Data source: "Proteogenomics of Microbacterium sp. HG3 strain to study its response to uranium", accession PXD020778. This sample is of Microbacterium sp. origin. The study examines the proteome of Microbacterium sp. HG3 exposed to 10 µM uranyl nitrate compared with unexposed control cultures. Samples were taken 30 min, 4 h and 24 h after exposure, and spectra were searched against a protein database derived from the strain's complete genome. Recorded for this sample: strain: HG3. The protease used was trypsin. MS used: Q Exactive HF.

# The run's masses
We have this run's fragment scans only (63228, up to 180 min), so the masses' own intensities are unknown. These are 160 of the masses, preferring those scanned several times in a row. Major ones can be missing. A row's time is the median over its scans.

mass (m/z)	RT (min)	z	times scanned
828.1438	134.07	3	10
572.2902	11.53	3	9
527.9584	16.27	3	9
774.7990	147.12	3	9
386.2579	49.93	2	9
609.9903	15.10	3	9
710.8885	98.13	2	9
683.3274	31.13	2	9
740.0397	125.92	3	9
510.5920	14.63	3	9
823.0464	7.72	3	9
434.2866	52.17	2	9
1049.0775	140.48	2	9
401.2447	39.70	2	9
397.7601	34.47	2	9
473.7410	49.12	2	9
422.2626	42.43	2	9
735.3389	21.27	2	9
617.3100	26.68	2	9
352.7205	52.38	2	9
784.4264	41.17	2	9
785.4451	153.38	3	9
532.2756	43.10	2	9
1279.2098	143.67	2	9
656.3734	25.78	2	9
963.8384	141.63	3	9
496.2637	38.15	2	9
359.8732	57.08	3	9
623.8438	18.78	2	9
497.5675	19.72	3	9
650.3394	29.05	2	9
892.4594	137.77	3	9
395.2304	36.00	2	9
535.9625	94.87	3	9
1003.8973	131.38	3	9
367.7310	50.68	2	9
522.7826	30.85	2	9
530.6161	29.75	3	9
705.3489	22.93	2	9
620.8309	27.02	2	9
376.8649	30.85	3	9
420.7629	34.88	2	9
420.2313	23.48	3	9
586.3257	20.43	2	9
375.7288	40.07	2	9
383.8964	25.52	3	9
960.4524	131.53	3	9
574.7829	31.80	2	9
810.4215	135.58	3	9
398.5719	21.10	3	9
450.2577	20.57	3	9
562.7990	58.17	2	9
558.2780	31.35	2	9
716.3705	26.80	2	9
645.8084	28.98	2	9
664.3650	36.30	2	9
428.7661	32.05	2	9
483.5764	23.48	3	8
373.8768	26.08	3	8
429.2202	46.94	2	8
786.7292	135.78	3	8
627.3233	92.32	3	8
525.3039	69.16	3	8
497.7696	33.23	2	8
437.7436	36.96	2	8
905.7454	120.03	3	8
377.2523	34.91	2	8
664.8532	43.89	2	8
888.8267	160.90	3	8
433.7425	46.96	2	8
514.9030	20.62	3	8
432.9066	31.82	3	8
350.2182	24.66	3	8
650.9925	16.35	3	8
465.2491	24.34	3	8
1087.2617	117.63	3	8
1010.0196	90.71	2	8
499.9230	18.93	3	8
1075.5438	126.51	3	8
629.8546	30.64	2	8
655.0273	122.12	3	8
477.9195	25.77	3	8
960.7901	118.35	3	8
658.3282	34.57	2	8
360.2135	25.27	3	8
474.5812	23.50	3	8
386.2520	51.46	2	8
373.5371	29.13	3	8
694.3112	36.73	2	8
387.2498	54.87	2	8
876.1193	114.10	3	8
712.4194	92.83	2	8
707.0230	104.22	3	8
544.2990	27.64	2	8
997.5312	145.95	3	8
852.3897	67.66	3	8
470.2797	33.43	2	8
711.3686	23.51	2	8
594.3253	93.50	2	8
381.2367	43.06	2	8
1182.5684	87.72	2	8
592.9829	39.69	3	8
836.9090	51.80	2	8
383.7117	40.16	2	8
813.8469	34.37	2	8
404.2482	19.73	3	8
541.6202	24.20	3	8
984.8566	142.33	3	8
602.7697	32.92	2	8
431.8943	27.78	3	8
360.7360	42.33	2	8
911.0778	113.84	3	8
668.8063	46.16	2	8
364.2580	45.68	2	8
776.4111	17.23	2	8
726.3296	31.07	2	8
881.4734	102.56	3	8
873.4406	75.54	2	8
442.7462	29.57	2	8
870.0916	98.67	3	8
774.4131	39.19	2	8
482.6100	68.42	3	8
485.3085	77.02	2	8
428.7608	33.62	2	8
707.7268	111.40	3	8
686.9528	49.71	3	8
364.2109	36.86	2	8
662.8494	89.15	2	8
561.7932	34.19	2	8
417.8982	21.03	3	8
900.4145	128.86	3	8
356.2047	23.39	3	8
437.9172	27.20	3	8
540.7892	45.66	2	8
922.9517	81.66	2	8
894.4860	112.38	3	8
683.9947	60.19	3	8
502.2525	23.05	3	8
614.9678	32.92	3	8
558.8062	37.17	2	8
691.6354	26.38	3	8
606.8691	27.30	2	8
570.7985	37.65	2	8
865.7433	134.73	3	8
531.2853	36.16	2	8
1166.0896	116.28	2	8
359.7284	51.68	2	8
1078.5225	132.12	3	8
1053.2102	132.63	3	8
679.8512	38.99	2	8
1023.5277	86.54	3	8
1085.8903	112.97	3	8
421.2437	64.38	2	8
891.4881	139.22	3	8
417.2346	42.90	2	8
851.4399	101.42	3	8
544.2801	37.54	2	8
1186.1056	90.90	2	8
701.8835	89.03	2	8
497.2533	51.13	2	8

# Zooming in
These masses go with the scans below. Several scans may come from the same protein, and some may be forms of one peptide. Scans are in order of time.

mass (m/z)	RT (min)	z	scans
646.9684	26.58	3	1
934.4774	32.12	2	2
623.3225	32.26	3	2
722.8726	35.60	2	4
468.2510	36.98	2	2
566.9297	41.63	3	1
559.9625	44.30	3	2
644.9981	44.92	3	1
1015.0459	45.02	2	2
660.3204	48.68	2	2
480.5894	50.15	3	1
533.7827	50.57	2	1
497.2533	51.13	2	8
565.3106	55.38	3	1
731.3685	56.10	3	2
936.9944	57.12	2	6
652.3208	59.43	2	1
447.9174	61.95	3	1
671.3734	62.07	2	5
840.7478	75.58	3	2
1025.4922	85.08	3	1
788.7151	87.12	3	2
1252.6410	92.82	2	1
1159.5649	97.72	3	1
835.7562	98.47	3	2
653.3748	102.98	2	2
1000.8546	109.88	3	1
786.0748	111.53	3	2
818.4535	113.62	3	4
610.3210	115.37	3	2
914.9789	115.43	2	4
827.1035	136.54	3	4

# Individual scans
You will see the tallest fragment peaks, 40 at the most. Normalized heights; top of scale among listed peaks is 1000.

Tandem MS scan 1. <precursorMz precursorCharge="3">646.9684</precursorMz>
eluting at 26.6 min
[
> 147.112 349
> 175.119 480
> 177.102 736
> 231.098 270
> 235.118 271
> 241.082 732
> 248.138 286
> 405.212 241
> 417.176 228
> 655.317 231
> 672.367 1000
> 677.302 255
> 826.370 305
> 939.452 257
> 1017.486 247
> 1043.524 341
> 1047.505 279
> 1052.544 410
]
Ranked matches:
1. EEGFPAQHQDQPGLTER | 0.90
Assignments: 672.367 y(6) | 241.082 b(2)-H2O | 175.119 y(1) | 1043.524 y(9) | 231.098 a(2) | 677.302 PAQHQD internal | 405.212 y(3)

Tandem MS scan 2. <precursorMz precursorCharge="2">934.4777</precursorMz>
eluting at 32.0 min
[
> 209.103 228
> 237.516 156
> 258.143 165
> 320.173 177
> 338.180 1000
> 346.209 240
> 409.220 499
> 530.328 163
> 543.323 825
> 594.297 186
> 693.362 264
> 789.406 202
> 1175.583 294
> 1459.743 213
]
Ranked matches:
1. SIHAGQVTVADGSDLAAQK | 0.90
Assignments: 338.180 b(3) | 409.220 b(4) | 1175.583 y(12) | 693.362 b(7) | 346.209 y(3) | 209.103 HA internal | 1459.743 y(15) | 789.406 y(8) | 594.297 b(6) | 320.173 b(3)-H2O | 258.143 y(2)-NH3 | 530.328 y(5)

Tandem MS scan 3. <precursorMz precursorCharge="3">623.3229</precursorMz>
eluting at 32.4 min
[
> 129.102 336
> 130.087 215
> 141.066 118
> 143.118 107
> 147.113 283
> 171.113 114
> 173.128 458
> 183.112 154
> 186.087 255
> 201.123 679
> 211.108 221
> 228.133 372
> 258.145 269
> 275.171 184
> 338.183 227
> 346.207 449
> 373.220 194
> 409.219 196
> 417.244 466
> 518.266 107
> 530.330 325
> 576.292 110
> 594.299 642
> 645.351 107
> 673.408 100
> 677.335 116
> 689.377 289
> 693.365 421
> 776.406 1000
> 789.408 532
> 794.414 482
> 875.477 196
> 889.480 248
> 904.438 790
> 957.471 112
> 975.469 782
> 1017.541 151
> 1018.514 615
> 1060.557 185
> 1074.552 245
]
Same neutral mass as scan 2, in a different charge state and at about the same time. The peaks in common include scan 2's b(3), b(4), b(6), b(7), y(3), y(5) and y(8).
Ranked matches:
1. SIHAGQVTVADGSDLAAQK | 0.99
Assignments: 776.406 b(8)-H2O | 904.438 y(9) | 975.469 y(10) | 201.123 b(2) | 594.299 b(6) | 789.408 y(8) | 794.414 b(8) | 417.244 y(4) | 173.128 a(2) | 346.207 y(3) | 693.365 b(7) | 228.133 QV internal | 129.102 y(1)-H2O | 530.330 y(5) | 147.113 y(1) | 258.145 y(2)-NH3 | 186.087 GQ internal | 1074.552 y(11) | 338.183 b(3) | 130.087 y(1)-NH3 | 875.477 b(9)-H2O | 409.219 b(4) | 275.171 y(2) | 183.112 b(2)-H2O | 171.113 VA internal | 957.471 y(10)-H2O | 576.292 b(6)-H2O | 645.351 y(6) | 143.118 VA-CO internal

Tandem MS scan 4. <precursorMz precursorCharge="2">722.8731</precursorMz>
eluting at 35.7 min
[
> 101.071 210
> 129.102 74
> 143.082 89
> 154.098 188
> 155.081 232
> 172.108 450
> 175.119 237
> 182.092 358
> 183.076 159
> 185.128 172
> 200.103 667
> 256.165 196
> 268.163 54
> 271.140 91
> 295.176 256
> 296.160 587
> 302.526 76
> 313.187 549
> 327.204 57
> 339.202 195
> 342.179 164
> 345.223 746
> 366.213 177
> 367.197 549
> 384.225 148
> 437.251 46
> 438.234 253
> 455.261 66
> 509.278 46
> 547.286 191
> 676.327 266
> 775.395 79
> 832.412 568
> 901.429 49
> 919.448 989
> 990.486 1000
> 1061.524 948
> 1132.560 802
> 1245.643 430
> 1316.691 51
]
Ranked matches:
1. QALAAASGVESDGIR | 0.99
Assignments: 990.486 y(10) | 919.448 y(9) | 1061.524 y(11) | 1132.560 y(12) | 345.223 y(3) | 200.103 b(2) | 296.160 b(3)-NH3 | 832.412 y(8) | 367.197 b(4)-NH3 | 313.187 b(3) | 172.108 a(2) | 1245.643 y(13) | 182.092 b(2)-H2O | 676.327 y(6) | 295.176 b(3)-H2O | 438.234 b(5)-NH3 | 175.119 y(1) | 101.071 a(1) | 256.165 ALA internal | 547.286 y(5) | 366.213 b(4)-H2O | 185.128 AL internal | 183.076 b(2)-NH3 | 384.225 b(4) | 143.082 AA internal | 775.395 y(7) | 455.261 b(5) | 327.204 ALAA internal | 1316.691 y(14) | 509.278 b(6)-NH3 | 437.251 b(5)-H2O

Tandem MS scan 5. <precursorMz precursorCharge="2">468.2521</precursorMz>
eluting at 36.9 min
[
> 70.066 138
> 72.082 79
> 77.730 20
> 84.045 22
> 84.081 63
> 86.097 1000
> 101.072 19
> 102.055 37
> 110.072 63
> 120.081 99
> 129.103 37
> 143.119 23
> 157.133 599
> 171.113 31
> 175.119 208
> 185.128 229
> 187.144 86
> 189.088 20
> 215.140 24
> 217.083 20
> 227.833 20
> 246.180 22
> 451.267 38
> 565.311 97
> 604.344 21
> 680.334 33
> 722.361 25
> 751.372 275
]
Ranked matches:
1. ALADNYLR | 0.99
Assignments: 86.097 Imm-L/I | 157.133 a(2) | 751.372 y(6) | 185.128 b(2) | 175.119 y(1) | 565.311 y(4) | 451.267 y(3) | 680.334 y(5)

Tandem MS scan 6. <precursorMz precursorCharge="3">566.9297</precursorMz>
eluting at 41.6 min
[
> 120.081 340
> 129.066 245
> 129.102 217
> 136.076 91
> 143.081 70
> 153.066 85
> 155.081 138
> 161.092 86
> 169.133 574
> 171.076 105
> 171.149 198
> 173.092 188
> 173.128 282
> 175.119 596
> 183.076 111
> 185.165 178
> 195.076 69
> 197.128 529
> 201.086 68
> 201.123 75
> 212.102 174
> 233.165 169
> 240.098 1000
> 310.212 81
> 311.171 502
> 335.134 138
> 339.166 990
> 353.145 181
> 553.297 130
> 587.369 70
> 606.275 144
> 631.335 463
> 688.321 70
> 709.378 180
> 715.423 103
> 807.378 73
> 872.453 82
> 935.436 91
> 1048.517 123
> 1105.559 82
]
Ranked matches:
1. EASTVFSDEAEAMRR | 0.60
Assignments: 175.119 y(1) | 120.081 Imm-F | 173.092 a(2) | 606.275 y(10)^2 | 183.076 b(2)-H2O | 201.086 b(2)

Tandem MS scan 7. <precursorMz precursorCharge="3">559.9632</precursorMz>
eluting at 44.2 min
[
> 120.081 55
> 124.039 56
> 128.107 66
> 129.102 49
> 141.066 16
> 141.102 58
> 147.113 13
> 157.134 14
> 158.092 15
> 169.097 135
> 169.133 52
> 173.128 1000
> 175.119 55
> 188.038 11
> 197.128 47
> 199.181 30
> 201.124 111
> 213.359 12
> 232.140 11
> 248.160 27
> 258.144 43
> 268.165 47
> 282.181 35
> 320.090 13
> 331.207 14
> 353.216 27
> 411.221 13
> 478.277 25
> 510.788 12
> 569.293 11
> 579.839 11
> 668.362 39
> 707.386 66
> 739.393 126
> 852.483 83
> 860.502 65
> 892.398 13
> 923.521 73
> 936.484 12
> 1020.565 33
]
Ranked matches:
1. SIGM(+15.99)DAARPSVVFVGR | 0.99
Assignments: 173.128 a(2) | 739.393 y(14)^2 | 201.124 b(2) | 707.386 y(14)-CH4SO^2 | 860.502 y(8) | 175.119 y(1) | 120.081 Imm-F | 258.144 b(3) | 478.277 y(4) | 158.092 y(1)-NH3 | 331.207 y(3) | 320.090 GM(+15.99)D internal | 579.839 y(11)^2 | 232.140 y(2)

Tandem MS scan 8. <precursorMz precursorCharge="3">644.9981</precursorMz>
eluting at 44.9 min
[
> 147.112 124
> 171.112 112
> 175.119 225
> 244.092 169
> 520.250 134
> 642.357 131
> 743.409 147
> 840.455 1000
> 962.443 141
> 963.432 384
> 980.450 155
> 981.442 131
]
Ranked matches:
1. ENIDAAHTGAIPTLRPQE | 0.90
Assignments: 840.455 y(7) | 244.092 b(2) | 980.450 b(10) | 743.409 y(6) | 962.443 b(10)-H2O | 642.357 y(5)

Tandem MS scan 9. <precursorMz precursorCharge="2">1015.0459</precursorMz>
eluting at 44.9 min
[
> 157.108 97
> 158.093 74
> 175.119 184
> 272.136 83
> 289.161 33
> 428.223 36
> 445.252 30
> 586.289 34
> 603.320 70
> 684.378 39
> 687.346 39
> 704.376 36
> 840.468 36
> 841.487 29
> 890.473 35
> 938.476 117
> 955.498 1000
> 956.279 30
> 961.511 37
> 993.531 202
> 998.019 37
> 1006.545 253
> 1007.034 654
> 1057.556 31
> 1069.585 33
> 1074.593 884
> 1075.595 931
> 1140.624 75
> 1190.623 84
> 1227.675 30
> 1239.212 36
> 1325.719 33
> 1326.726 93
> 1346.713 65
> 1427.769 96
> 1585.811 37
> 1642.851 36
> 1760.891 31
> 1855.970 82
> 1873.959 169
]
Ranked matches:
1. RLASQQGVDLASVTGTGVGGR | 0.99
Source protein: Dihydrolipoamide acetyltransferase component of pyruvate dehydrogenase complex (MLI01_19820, A0A4Y4BAF7, Microbacterium maritypicum)
Assignments: 955.498 b(9) | 1075.595 y(12) iso1 | 1074.593 y(12) | 1006.545 p-NH3^2 | 175.119 y(1) | 938.476 b(9)-NH3 | 157.108 y(1)-H2O | 272.136 y(3)-NH3 | 1855.970 y(20)-NH3 | 158.093 y(1)-NH3 | 603.320 y(7) | 684.378 b(6) | 687.346 y(8)-NH3 | 961.511 y(11) | 704.376 y(8) | 840.468 b(8) | 428.223 y(5)-NH3 | 890.473 y(10) | 586.289 y(7)-NH3 | 1325.719 b(13) | 289.161 y(3) | 1057.556 y(12)-NH3 | 445.252 y(5)

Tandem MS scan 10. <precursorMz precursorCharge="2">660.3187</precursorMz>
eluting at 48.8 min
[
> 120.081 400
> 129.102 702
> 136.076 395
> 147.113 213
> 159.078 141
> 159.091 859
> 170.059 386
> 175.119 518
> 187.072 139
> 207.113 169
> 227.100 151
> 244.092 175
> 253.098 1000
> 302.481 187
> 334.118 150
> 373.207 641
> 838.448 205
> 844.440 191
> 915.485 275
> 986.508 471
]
Ranked matches:
1. WM(+15.99)AASLGVDPEK | 0.90
Source protein: Glutamate ABC transporter substrate-binding protein (NMQ05_06635, A0ACD4BA15, Microbacterium maritypicum)
Assignments: 159.091 Imm-W | 129.102 y(1)-H2O | 373.207 y(3) | 986.508 y(10) | 915.485 y(9) | 147.113 y(1) | 844.440 y(8) | 334.118 b(2)

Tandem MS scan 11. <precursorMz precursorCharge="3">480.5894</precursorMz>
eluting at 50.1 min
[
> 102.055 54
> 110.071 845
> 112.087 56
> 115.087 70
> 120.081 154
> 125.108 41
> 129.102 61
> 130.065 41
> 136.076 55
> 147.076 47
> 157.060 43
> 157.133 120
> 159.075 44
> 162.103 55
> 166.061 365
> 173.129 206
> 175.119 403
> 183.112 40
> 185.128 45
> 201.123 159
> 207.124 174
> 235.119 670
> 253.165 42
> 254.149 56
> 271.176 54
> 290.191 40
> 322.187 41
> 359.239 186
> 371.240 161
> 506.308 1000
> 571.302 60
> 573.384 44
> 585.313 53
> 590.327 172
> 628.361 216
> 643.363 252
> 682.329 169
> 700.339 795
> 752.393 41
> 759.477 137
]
Ranked matches:
1. EWLRDPHFALR | 0.99
Source protein: NADH:flavin oxidoreductase/NADH oxidase (PWF71_10445, A0AAJ5SH75, Microbacterium maritypicum)
Assignments: 506.308 y(4) | 110.071 Imm-H | 700.339 b(5) | 235.119 PH internal | 175.119 y(1) | 643.363 y(5) | 359.239 y(3) | 207.124 PH-CO internal | 682.329 b(5)-H2O | 120.081 Imm-F | 157.133 AL-CO internal | 112.087 Imm-R-NH3 | 102.055 a(1) | 271.176 y(2)-NH3 | 585.313 b(4) | 185.128 AL internal | 322.187 y(5)^2

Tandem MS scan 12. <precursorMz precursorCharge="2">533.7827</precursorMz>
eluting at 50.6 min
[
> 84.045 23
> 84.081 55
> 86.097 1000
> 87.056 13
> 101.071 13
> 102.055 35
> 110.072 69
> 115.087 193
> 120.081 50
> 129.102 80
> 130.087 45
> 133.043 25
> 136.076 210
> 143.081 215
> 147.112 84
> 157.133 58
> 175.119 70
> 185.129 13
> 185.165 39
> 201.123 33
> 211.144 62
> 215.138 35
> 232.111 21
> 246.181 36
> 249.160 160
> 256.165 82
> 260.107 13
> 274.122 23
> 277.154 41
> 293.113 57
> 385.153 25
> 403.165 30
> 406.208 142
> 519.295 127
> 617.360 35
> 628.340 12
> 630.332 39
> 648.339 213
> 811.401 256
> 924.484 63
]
Ranked matches:
1. AALYEIC(+57.02)VK | 0.99
Source protein: GNAT family N-acetyltransferase (F6W70_03395, A0AAD3X4U7, Microbacterium maritypicum)
Assignments: 86.097 Imm-L/I | 811.401 y(6) | 143.081 b(2) | 648.339 y(5) | 136.076 Imm-Y | 115.087 a(2) | 249.160 LY-CO internal | 406.208 y(3) | 519.295 y(4) | 147.112 y(1) | 256.165 b(3) | 129.102 y(1)-H2O | 924.484 y(7) | 157.133 AL-CO internal | 293.113 YE internal | 84.081 Imm-K-NH3 | 130.087 y(1)-NH3 | 277.154 LY internal | 630.332 y(5)-H2O | 246.181 y(2) | 102.055 Imm-E | 403.165 EIC(+57.02) internal | 133.043 Imm-C(cam) | 385.153 EIC(+57.02)-H2O internal | 274.122 IC(+57.02) internal | 84.045 Imm-E-H2O | 232.111 C(+57.02)V-CO internal | 260.107 C(+57.02)V internal | 185.129 AL internal

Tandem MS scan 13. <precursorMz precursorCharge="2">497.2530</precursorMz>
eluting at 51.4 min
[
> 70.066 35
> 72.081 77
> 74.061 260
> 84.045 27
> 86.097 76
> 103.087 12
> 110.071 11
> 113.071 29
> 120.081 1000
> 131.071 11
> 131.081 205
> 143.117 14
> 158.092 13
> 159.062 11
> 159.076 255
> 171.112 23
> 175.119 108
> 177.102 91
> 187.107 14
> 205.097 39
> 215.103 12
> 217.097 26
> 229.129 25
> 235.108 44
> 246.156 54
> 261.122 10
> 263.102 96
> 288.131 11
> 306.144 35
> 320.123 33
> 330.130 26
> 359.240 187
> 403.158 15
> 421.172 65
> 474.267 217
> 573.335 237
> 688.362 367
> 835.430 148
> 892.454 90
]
Ranked matches:
1. TGFDVDIAR | 0.99
Source protein: Glutamate ABC transporter substrate-binding protein (NMQ05_06635, A0ACD4BA15, Microbacterium maritypicum)
Assignments: 120.081 Imm-F | 688.362 y(6) | 74.061 a(1) | 159.076 b(2) | 573.335 y(5) | 474.267 y(4) | 131.081 a(2) | 359.240 y(3) | 835.430 y(7) | 175.119 y(1) | 263.102 FD internal | 177.102 GF-CO internal | 892.454 y(8) | 72.081 Imm-V | 86.097 Imm-L/I | 421.172 b(4) | 246.156 y(2) | 235.108 FD-CO internal | 205.097 GF internal | 306.144 b(3) | 320.123 GFD internal | 330.130 DVD internal | 229.129 y(2)-NH3 | 403.158 b(4)-H2O | 187.107 DV-CO internal | 158.092 y(1)-NH3 | 215.103 DV internal | 288.131 b(3)-H2O

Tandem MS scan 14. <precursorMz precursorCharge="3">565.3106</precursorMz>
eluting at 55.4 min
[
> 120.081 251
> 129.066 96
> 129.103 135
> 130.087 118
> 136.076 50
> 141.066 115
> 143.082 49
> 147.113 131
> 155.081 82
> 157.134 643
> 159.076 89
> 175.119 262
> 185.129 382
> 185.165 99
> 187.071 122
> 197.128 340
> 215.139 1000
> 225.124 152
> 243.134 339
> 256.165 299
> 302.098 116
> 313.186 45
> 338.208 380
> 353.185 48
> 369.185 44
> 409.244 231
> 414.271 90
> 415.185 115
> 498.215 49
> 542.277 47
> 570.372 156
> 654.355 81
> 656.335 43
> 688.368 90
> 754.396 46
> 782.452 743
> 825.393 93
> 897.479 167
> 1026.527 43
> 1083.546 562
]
Ranked matches:
1. ELLAAIGEDPDRPGLK | 0.99
Assignments: 215.139 a(2) | 782.452 y(7) | 157.134 LA-CO internal | 1083.546 y(10) | 185.129 LA internal | 338.208 b(3)-H2O | 243.134 b(2) | 256.165 LAA internal | 409.244 b(4)-H2O | 897.479 y(8) | 570.372 y(5) | 225.124 b(2)-H2O | 129.103 y(1)-H2O | 147.113 y(1) | 187.071 GE internal | 130.087 y(1)-NH3 | 302.098 GED internal | 415.185 IGED internal | 414.271 y(4) | 159.076 GE-CO internal | 155.081 PG internal | 143.082 AA internal | 542.277 y(10)^2 | 313.186 AAIG internal | 1026.527 y(9)

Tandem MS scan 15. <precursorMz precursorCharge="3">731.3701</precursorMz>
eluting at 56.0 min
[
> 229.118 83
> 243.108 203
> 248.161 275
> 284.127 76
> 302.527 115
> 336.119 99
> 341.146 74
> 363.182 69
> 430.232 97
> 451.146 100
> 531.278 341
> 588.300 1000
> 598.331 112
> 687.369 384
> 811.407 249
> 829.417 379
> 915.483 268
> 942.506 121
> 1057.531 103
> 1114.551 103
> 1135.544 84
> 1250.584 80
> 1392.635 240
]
Ranked matches:
1. RQALESGSIDGYDLVGPADTK | 0.90
Source protein: ABC transporter substrate-binding protein (NMQ05_03915, A0ACD4B8U1, Microbacterium maritypicum)
Assignments: 588.300 y(6) | 687.369 y(7) | 829.417 b(8) | 531.278 y(5) | 248.161 y(2) | 915.483 y(9) | 811.407 b(8)-H2O | 1392.635 b(13) | 942.506 b(9) | 598.331 b(5) | 1057.531 b(10) | 1114.551 b(11) | 451.146 DGYD internal | 336.119 DGY internal | 229.118 ID internal | 1250.584 y(12) | 284.127 PAD internal | 341.146 GPAD internal

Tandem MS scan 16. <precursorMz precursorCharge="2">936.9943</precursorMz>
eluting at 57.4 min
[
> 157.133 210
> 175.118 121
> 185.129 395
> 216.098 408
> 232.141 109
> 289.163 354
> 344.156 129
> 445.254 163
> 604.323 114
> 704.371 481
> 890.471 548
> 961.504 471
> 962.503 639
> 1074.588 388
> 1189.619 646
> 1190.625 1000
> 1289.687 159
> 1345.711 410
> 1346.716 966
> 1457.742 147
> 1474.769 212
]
Compared with scan 9, this peptide measures about 156.10 Da lighter. Recurring here: that scan's y(1), y(3), y(5), y(8), y(10), y(11) and y(12).
Ranked matches:
1. LASQQGVDLASVTGTGVGGR | 0.99
Source protein: Dihydrolipoamide acetyltransferase component of pyruvate dehydrogenase complex (MLI01_19820, A0A4Y4BAF7, Microbacterium maritypicum)
Assignments: 1189.619 y(13) | 890.471 y(10) | 704.371 y(8) | 961.504 y(11) | 1345.711 y(15) | 216.098 SQ internal | 185.129 b(2) | 1074.588 y(12) | 289.163 y(3) | 157.133 a(2) | 445.254 y(5) | 344.156 SQQ internal | 175.118 y(1) | 232.141 y(2)

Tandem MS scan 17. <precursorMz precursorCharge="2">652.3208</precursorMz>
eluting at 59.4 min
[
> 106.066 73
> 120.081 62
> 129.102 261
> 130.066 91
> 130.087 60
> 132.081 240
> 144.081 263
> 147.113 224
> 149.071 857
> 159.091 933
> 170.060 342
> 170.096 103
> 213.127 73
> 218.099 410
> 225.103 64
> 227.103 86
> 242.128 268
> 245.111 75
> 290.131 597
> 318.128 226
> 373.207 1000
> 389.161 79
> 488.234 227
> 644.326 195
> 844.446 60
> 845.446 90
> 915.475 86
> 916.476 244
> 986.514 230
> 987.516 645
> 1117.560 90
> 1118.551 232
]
Against scan 10, this peptide measures about 16.00 Da lighter. The peaks in common include that scan's y(1), y(3), y(8), y(9) and y(10). Moved by the same mass: that scan's b(2) to 318.128.
Ranked matches:
1. WMAASLGVDPEK | 0.99
Source protein: Glutamate ABC transporter substrate-binding protein (NMQ05_06635, A0ACD4BA15, Microbacterium maritypicum)
Assignments: 373.207 y(3) | 159.091 Imm-W | 290.131 a(2) | 129.102 y(1)-H2O | 986.514 y(10) | 488.234 y(4) | 318.128 b(2) | 147.113 y(1) | 644.326 y(6) | 1117.560 y(11) | 915.475 y(9) | 227.103 PE internal | 389.161 b(3) | 130.087 y(1)-NH3 | 844.446 y(8)

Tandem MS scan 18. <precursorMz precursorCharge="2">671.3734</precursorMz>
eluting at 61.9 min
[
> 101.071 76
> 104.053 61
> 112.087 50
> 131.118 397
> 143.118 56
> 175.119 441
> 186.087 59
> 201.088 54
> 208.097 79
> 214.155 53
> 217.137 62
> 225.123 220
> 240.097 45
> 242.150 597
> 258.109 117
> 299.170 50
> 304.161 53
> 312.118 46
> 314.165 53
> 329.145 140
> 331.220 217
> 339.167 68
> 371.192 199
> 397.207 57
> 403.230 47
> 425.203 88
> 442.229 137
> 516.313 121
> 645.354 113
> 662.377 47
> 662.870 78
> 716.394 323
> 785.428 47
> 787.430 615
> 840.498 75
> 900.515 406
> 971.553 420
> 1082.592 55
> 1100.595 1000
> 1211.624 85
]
Ranked matches:
1. IQEALAAELVER | 0.99
Assignments: 1100.595 y(10) | 787.430 y(7) | 242.150 b(2) | 175.119 y(1) | 971.553 y(9) | 900.515 y(8) | 716.394 y(6) | 225.123 b(2)-NH3 | 371.192 b(3) | 329.145 QEA internal | 442.229 b(4) | 516.313 y(4) | 258.109 QE internal | 645.354 y(5) | 425.203 b(4)-NH3 | 1211.624 y(11)-NH3 | 101.071 Imm-Q | 1082.592 y(10)-H2O | 201.088 EA internal | 304.161 y(2) | 214.155 a(2) | 112.087 Imm-R-NH3 | 403.230 y(3) | 240.097 QE-H2O internal

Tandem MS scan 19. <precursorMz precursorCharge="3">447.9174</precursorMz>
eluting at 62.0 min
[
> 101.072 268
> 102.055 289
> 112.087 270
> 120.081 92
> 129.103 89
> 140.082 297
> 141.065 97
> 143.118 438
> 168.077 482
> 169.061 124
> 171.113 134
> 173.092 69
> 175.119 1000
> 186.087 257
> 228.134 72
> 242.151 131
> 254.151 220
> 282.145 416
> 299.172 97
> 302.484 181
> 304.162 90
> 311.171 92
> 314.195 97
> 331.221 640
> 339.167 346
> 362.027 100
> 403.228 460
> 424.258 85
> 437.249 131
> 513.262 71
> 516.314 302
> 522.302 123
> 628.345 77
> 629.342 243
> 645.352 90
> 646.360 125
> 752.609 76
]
Same neutral mass as scan 18, in a different charge state and at about the same time. Shared peaks include scan 18's b(2), y(1), y(2), y(3), y(4) and y(5).
Ranked matches:
1. IQEALAAELVER | 0.99
Assignments: 175.119 y(1) | 403.228 y(3) | 516.314 y(4) | 102.055 Imm-E | 112.087 Imm-R-NH3 | 101.072 Imm-Q | 242.151 b(2) | 645.352 y(5) | 304.162 y(2)

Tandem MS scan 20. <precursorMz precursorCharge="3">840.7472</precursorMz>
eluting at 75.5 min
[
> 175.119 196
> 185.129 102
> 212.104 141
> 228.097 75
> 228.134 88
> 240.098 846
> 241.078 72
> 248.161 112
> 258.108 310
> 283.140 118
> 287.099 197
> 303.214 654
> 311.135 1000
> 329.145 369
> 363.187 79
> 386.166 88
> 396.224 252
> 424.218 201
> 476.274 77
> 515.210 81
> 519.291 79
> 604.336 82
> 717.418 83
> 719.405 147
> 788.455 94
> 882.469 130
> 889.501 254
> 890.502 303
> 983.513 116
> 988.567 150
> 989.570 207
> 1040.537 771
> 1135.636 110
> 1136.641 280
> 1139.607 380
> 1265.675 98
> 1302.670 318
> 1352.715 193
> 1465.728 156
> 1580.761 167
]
Ranked matches:
1. EQAIVNGDIDYYVGTYSITDKR | 0.99
Source protein: Glutamate ABC transporter substrate-binding protein (NMQ05_06635, A0ACD4BA15, Microbacterium maritypicum)
Assignments: 311.135 b(3)-H2O | 240.098 b(2)-H2O | 1040.537 y(9) | 303.214 y(2) | 1139.607 y(10) | 329.145 b(3) | 1302.670 y(11) | 258.108 b(2) | 424.218 b(4)-H2O | 287.099 NGD internal | 175.119 y(1) | 1580.761 y(13) | 1465.728 y(12) | 719.405 y(6) | 882.469 y(7) | 983.513 y(8) | 185.129 AI internal | 386.166 VNGD internal | 519.291 y(4)
Probable second peptide in the scan: VAGTSEFVTAIQLDTK, 2+, precursor 840.45. Ions: 228.134 b(3) | 248.161 y(2) | 363.187 y(3) | 476.274 y(4) | 717.418 y(6) | 788.455 y(7) | 889.501 y(8) | 988.567 y(9) | 1135.636 y(10)

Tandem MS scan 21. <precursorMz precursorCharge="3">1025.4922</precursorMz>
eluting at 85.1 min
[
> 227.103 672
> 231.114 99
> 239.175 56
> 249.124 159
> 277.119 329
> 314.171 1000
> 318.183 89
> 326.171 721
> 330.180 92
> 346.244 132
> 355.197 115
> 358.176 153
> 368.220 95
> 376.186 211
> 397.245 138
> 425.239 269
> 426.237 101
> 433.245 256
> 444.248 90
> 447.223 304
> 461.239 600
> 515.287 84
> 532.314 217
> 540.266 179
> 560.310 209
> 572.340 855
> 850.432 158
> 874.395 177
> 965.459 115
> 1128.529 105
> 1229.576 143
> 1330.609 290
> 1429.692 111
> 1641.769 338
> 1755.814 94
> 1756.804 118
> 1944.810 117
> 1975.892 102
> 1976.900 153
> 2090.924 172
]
Ranked matches:
1. AIEFVPEVVN(+0.98)GYNPDVTTYDYDPEKAK | 0.90
Source protein: ABC transporter substrate-binding protein (NMQ05_03915, A0ACD4B8U1, Microbacterium maritypicum)
Assignments: 314.171 b(3) | 572.340 y(5) | 326.171 VPE internal | 227.103 PE internal | 461.239 b(4) | 1641.769 y(14) | 277.119 EF internal | 1330.609 y(11) | 425.239 VPEV internal | 433.245 a(4) | 532.314 a(5) | 376.186 EFV internal | 560.310 b(5) | 540.266 PEVVN(+0.98) internal | 2090.924 y(18) | 249.124 EF-CO internal | 850.432 y(7) | 358.176 EFV-H2O internal | 1976.900 y(17) iso1 | 1229.576 y(10) | 346.244 y(3) | 1756.804 y(15) iso1 | 355.197 PEK internal | 965.459 y(8) | 1429.692 y(12) | 1128.529 y(9) | 1975.892 y(17) | 426.237 PEKA internal | 1755.814 y(15)

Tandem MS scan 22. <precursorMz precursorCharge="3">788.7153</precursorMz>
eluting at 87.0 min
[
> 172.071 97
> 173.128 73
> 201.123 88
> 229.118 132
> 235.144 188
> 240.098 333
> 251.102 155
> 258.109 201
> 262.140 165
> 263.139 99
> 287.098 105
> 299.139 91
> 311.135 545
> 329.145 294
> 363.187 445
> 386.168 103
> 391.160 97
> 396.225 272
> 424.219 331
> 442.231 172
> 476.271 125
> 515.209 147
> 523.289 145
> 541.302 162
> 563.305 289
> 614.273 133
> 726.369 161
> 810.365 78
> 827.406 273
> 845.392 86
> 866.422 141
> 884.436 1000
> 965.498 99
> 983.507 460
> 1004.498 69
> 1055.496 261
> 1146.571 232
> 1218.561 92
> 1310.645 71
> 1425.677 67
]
Relative to scan 20, this peptide measures about 156.10 Da lighter. Shared peaks include that scan's b(2) and b(3). Moved by the same mass: scan 20's y(4) to 363.187 (y(3) here), y(6) to 563.305 (y(5) here), y(7) to 726.369 (y(6) here), y(8) to 827.406 (y(7) here), y(9) to 884.436 (y(8) here).
Ranked matches:
1. EQAIVNGDIDYYVGTYSITDK | 0.99
Source protein: Glutamate ABC transporter substrate-binding protein (NMQ05_06635, A0ACD4BA15, Microbacterium maritypicum)
Assignments: 884.436 y(8) | 311.135 b(3)-H2O | 983.507 y(9) | 363.187 y(3) | 240.098 b(2)-H2O | 424.219 b(4)-H2O | 329.145 b(3) | 563.305 y(5) | 827.406 y(7) | 1055.496 b(10) | 1146.571 y(10) | 258.109 b(2) | 235.144 YV-CO internal | 442.231 b(4) | 262.140 y(2) | 541.302 b(5) | 726.369 y(6) | 251.102 YS internal | 523.289 b(5)-H2O | 866.422 y(8)-H2O | 229.118 DI internal | 476.271 y(4) | 287.098 NGD internal | 386.168 VNGD internal | 263.139 YV internal | 965.498 y(9)-H2O | 172.071 NG internal | 1218.561 b(11) | 201.123 SI internal | 810.365 b(8)-NH3 | 173.128 SI-CO internal

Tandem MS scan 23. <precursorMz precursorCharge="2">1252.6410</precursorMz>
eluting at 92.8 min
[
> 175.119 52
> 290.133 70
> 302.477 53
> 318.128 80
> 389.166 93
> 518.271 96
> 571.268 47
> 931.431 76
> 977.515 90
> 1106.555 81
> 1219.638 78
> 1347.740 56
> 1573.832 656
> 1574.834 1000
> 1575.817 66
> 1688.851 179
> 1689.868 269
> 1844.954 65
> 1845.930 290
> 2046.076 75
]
Compared with scan 17, this peptide measures about 1200.64 Da heavier. The peaks in common include that scan's b(2) and b(3). Shifted by that mass: scan 17's y(1) to 1347.740 (y(12) here), y(3) to 1573.832 (y(14) here), y(4) to 1688.851 (y(15) here), y(6) to 1844.954 (y(17) here).
Ranked matches:
1. WMAASLGVDPEKIEFQAIASANR | 0.90
Source protein: Glutamate ABC transporter substrate-binding protein (NMQ05_06635, A0ACD4BA15, Microbacterium maritypicum)
Assignments: 1574.834 y(14) iso1 | 1573.832 y(14) | 1689.868 y(15) iso1 | 1688.851 y(15) | 518.271 y(5) | 389.166 b(3) | 977.515 y(9) | 1106.555 y(10) | 318.128 b(2) | 1219.638 y(11) | 931.431 b(9) | 290.133 a(2) | 1844.954 y(17) | 1347.740 y(12) | 175.119 y(1)

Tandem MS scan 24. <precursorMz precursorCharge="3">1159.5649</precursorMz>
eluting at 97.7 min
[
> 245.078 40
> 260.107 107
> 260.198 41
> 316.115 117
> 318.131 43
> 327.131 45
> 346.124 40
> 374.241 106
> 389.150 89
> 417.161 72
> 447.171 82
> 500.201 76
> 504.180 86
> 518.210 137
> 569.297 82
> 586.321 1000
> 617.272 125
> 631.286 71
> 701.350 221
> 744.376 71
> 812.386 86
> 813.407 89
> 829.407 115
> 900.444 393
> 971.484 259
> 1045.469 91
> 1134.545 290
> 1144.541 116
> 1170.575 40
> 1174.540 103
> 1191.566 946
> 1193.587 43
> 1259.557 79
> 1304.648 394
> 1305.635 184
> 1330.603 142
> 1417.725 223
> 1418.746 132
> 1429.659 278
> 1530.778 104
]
Ranked matches:
1. C(+57.02)VEDLKN(+0.98)GQVDAVTTDEAILIGYAAQDPDNLK | 0.70
2. C(+57.02)VEDLKNGQ(+0.98)VDAVTTDEAILIGYAAQDPDNLK | 0.15
Too few site-determining ions to place the modification firmly.
Assignments for the leading candidate: 586.321 y(5) | 1191.566 y(11) | 1304.648 y(12) | 900.444 y(8) | 1134.545 y(10) | 1429.659 b(13) | 971.484 y(9) | 1417.725 y(13) | 701.350 y(6) | 1330.603 b(12) | 617.272 b(5) | 316.115 DEA internal | 1144.541 b(10) | 829.407 y(7) | 260.107 b(2) | 374.241 y(3) | 1174.540 y(11)-NH3 | 1045.469 b(9) | 389.150 b(3) | 504.180 b(4) | 812.386 y(7)-NH3 | 569.297 y(5)-NH3 | 447.171 TTDE internal | 1259.557 b(11) | 417.161 TDEA internal | 327.131 PDN internal | 318.131 TTD internal | 260.198 y(2) | 245.078 ED internal | 346.124 TDE internal

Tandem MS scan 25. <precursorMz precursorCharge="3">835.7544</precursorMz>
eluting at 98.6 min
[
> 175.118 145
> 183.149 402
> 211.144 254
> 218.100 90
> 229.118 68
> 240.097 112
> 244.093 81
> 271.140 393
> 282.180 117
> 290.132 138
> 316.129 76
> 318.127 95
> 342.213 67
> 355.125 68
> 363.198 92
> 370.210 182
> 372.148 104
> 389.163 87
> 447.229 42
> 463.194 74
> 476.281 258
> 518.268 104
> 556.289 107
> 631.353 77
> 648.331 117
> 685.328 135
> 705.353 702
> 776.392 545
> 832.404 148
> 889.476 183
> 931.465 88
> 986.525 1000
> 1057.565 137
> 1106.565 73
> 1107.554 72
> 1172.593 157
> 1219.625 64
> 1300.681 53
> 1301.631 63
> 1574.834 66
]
Ranked matches:
1. WMAASLGVDPEKIEFQAIASANR with an M+1 precursor | 0.45
2. WMAASLGVDPEKIEFQ(+0.98)AIASANR | 0.25
A deamidated peptide is hard to tell from a heavier isotope of the unmodified one.
Source protein: Glutamate ABC transporter substrate-binding protein (NMQ05_06635, A0ACD4BA15, Microbacterium maritypicum), if the peptide is right
Assignments for the leading candidate: 175.118 y(1) | 290.132 a(2) | 518.268 y(5) | 318.127 b(2) | 389.163 b(3) | 631.353 y(6) | 1106.565 y(10) | 1219.625 y(11) | 447.229 y(4)

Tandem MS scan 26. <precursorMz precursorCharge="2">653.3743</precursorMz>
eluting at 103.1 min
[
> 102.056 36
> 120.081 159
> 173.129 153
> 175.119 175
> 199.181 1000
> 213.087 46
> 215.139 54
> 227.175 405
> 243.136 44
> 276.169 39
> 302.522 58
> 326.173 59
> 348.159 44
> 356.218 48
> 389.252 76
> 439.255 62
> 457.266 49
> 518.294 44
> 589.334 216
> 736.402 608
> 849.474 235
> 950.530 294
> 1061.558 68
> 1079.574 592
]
Ranked matches:
1. LIETLFAELTR | 0.99
Source protein: GNAT family N-acetyltransferase (F6W70_03395, A0AAD3X4U7, Microbacterium maritypicum)
Assignments: 199.181 a(2) | 736.402 y(6) | 1079.574 y(9) | 227.175 b(2) | 950.530 y(8) | 589.334 y(5) | 175.119 y(1) | 120.081 Imm-F | 389.252 y(3) | 1061.558 y(9)-H2O | 439.255 b(4)-H2O | 215.139 TL internal | 457.266 b(4) | 356.218 b(3) | 518.294 y(4) | 243.136 IE internal | 348.159 FAE internal | 276.169 y(2) | 102.056 Imm-E

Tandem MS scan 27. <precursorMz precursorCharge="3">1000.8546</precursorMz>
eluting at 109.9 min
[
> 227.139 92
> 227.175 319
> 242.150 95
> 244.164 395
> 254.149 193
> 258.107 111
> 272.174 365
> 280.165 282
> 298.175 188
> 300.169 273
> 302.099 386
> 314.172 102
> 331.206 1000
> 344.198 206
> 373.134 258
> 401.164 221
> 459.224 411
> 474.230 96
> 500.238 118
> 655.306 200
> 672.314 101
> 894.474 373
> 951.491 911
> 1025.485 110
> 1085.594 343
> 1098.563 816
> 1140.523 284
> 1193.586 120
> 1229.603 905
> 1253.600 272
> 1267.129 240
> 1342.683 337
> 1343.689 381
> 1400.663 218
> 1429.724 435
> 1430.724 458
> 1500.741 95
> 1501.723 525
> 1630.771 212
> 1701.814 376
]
Ranked matches: unknown
A peptide near this m/z would explain some peaks: VVDGEASLMFGPFATFSPK, 2+, precursor 1000.50. Ions: 244.164 y(2) | 314.172 b(3) | 500.238 b(5) | 894.474 y(8) | 951.491 y(9) | 1098.563 y(10) | 1229.603 y(11) | 1342.683 y(12) | 1429.724 y(13)

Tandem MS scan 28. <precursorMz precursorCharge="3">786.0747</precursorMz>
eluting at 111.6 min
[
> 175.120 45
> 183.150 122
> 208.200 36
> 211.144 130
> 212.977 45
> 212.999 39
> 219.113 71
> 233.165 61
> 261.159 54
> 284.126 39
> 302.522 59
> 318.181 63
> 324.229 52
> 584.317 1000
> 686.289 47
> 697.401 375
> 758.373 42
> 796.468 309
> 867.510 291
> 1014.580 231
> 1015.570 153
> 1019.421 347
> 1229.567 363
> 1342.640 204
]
Ranked matches:
1. DSFAAHGFGEPLLFAVLPSAGPR | 0.90
Assignments: 584.317 y(6) | 697.401 y(7) | 1229.567 b(12) | 1019.421 b(10) | 796.468 y(8) | 867.510 y(9) | 1014.580 y(10) | 1342.640 b(13) | 211.144 PL internal | 183.150 PL-CO internal | 219.113 FA internal | 318.181 FAV internal | 233.165 LF-CO internal | 261.159 LF internal | 324.229 PLL internal | 686.289 b(7) | 175.120 y(1) | 284.126 GEP internal

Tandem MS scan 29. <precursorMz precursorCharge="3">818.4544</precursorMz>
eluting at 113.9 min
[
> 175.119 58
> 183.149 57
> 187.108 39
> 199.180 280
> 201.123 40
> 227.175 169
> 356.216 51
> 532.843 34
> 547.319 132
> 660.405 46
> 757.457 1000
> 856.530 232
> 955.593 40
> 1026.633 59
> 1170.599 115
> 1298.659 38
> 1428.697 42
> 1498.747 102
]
Ranked matches:
1. LLEVDSLREDWAAVVPLSALTR | 0.90
Assignments: 757.457 y(7) | 199.180 a(2) | 856.530 y(8) | 227.175 b(2) | 547.319 y(5) | 1170.599 b(10) | 1498.747 b(13) | 1026.633 y(10) | 175.119 y(1) | 356.216 b(3) | 660.405 y(6) | 955.593 y(9) | 201.123 SL internal

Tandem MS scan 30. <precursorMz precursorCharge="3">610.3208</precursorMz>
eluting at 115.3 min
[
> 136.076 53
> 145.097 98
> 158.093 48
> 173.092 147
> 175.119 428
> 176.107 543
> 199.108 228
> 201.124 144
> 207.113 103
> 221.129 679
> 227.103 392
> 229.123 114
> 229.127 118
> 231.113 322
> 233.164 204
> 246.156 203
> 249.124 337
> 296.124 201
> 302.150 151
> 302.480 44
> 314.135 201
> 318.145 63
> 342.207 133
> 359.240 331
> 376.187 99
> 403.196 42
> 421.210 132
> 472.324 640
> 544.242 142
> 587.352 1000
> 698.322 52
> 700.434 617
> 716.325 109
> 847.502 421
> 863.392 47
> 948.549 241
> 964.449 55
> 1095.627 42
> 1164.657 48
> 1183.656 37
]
Ranked matches:
1. FTATPESFTFIDLIAR | 0.99
Assignments: 587.352 y(5) | 221.129 a(2) | 472.324 y(4) | 700.434 y(6) | 175.119 y(1) | 847.502 y(7) | 227.103 PE internal | 249.124 b(2) | 359.240 y(3) | 231.113 b(2)-H2O | 948.549 y(8) | 199.108 TP internal | 246.156 y(2) | 314.135 PES internal | 296.124 PES-H2O internal | 302.150 b(3)-H2O | 173.092 TA internal | 421.210 b(4) | 229.127 y(2)-NH3 | 716.325 b(7)-H2O | 376.187 FID internal | 145.097 TA-CO internal | 964.449 b(9)-H2O | 158.093 y(1)-NH3 | 863.392 b(8)-H2O | 1095.627 y(9) | 403.196 b(4)-H2O

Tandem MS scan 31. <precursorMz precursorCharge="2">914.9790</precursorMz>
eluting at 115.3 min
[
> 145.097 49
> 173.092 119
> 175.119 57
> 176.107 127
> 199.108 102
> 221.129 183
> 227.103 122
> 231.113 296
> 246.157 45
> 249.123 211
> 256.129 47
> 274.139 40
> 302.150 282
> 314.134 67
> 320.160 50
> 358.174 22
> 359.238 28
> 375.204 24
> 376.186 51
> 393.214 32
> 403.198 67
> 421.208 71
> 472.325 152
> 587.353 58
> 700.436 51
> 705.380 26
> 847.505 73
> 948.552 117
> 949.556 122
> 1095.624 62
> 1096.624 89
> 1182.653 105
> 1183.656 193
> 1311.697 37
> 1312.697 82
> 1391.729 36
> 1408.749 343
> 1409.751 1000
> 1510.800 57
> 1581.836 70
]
Same neutral mass as scan 30, in a different charge state and at about the same time. Shared peaks include scan 30's y(2), y(3), y(4), y(5), y(6), y(7), y(8) and y(9).
Ranked matches:
1. FTATPESFTFIDLIAR | 0.99
Assignments: 1408.749 y(12) | 231.113 b(2)-H2O | 302.150 b(3)-H2O | 249.123 b(2) | 221.129 a(2) | 472.325 y(4) | 227.103 PE internal | 949.556 y(8) iso1 | 173.092 TA internal | 948.552 y(8) | 1182.653 y(10) | 199.108 TP internal | 847.505 y(7) | 421.208 b(4) | 403.198 b(4)-H2O | 314.134 PES internal | 1095.624 y(9) | 587.353 y(5) | 175.119 y(1) | 376.186 FID internal | 700.436 y(6) | 320.160 b(3) | 145.097 TA-CO internal | 256.129 TAT-H2O internal | 246.157 y(2) | 274.139 TAT internal | 1311.697 y(11) | 1391.729 y(12)-NH3 | 393.214 a(4) | 359.238 y(3)

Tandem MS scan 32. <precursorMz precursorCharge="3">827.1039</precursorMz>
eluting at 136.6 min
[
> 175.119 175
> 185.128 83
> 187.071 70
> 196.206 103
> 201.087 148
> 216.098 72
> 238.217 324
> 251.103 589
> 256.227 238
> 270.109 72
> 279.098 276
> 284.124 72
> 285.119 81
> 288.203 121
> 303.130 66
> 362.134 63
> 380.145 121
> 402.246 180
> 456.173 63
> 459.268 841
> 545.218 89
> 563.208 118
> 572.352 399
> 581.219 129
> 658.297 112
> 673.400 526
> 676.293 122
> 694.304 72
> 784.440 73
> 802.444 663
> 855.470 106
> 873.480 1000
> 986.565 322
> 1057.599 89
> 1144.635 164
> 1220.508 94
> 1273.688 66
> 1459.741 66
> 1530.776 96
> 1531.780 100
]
Ranked matches: no confident match

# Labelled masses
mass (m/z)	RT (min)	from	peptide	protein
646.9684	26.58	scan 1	EEGFPAQHQDQPGLTER	-
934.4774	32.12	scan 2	SIHAGQVTVADGSDLAAQK	-
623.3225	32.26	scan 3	SIHAGQVTVADGSDLAAQK	-
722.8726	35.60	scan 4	QALAAASGVESDGIR	-
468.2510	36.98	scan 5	ALADNYLR	-
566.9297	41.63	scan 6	EASTVFSDEAEAMRR (uncertain)	-
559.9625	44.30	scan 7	SIGM(+15.99)DAARPSVVFVGR	-
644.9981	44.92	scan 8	ENIDAAHTGAIPTLRPQE	-
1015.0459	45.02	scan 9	RLASQQGVDLASVTGTGVGGR	Dihydrolipoamide acetyltransferase component of pyruvate dehydrogenase complex (A0A4Y4BAF7)
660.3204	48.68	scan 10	WM(+15.99)AASLGVDPEK	Glutamate ABC transporter substrate-binding protein (A0ACD4BA15)
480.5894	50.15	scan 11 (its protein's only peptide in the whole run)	EWLRDPHFALR	NADH:flavin oxidoreductase/NADH oxidase (A0AAJ5SH75) (rests on one peptide)
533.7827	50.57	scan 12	AALYEIC(+57.02)VK	GNAT family N-acetyltransferase (A0AAD3X4U7)
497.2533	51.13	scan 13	TGFDVDIAR	Glutamate ABC transporter substrate-binding protein (A0ACD4BA15)
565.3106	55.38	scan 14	ELLAAIGEDPDRPGLK	-
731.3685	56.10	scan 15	RQALESGSIDGYDLVGPADTK	ABC transporter substrate-binding protein (A0ACD4B8U1)
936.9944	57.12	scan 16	LASQQGVDLASVTGTGVGGR	Dihydrolipoamide acetyltransferase component of pyruvate dehydrogenase complex (A0A4Y4BAF7)
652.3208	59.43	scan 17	WMAASLGVDPEK	Glutamate ABC transporter substrate-binding protein (A0ACD4BA15)
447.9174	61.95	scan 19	IQEALAAELVER	-
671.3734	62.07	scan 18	IQEALAAELVER	-
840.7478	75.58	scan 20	EQAIVNGDIDYYVGTYSITDKR	Glutamate ABC transporter substrate-binding protein (A0ACD4BA15)
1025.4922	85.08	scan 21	AIEFVPEVVN(+0.98)GYNPDVTTYDYDPEKAK	ABC transporter substrate-binding protein (A0ACD4B8U1)
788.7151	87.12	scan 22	EQAIVNGDIDYYVGTYSITDK	Glutamate ABC transporter substrate-binding protein (A0ACD4BA15)
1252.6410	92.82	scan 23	WMAASLGVDPEKIEFQAIASANR	Glutamate ABC transporter substrate-binding protein (A0ACD4BA15)
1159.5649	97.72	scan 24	C(+57.02)VEDLKN(+0.98)GQVDAVTTDEAILIGYAAQDPDNLK (site uncertain)	-
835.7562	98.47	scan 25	WMAASLGVDPEKIEFQAIASANR with an M+1 precursor (only a guess)	Glutamate ABC transporter substrate-binding protein (A0ACD4BA15), if the peptide is right
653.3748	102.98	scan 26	LIETLFAELTR	GNAT family N-acetyltransferase (A0AAD3X4U7)
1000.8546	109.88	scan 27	not assigned	-
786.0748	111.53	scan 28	DSFAAHGFGEPLLFAVLPSAGPR	-
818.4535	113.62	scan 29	LLEVDSLREDWAAVVPLSALTR	-
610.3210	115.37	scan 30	FTATPESFTFIDLIAR	-
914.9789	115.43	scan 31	FTATPESFTFIDLIAR	-
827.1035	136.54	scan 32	not assigned	-

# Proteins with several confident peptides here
- Scans 9 and 16: 2 peptides of Dihydrolipoamide acetyltransferase component of pyruvate dehydrogenase complex (MLI01_19820, A0A4Y4BAF7, Microbacterium maritypicum). These scans cover residues 300-320 of its 588 residues.
- Scans 10, 13, 17, 20, 22 and 23: 5 peptides of Glutamate ABC transporter substrate-binding protein (NMQ05_06635, A0ACD4BA15, Microbacterium maritypicum). These scans cover residues 93-146 of its 305 residues. Scan 25 may belong here too.
- Scans 12 and 26: 2 peptides of GNAT family N-acetyltransferase (F6W70_03395, A0AAD3X4U7, Microbacterium maritypicum). These scans cover residues 13-21 and 146-156 of its 200 residues.
- Scans 15 and 21: 2 peptides of ABC transporter substrate-binding protein (NMQ05_03915, A0ACD4B8U1, Microbacterium maritypicum). These scans cover residues 277-297 and 356-382 of its 557 residues.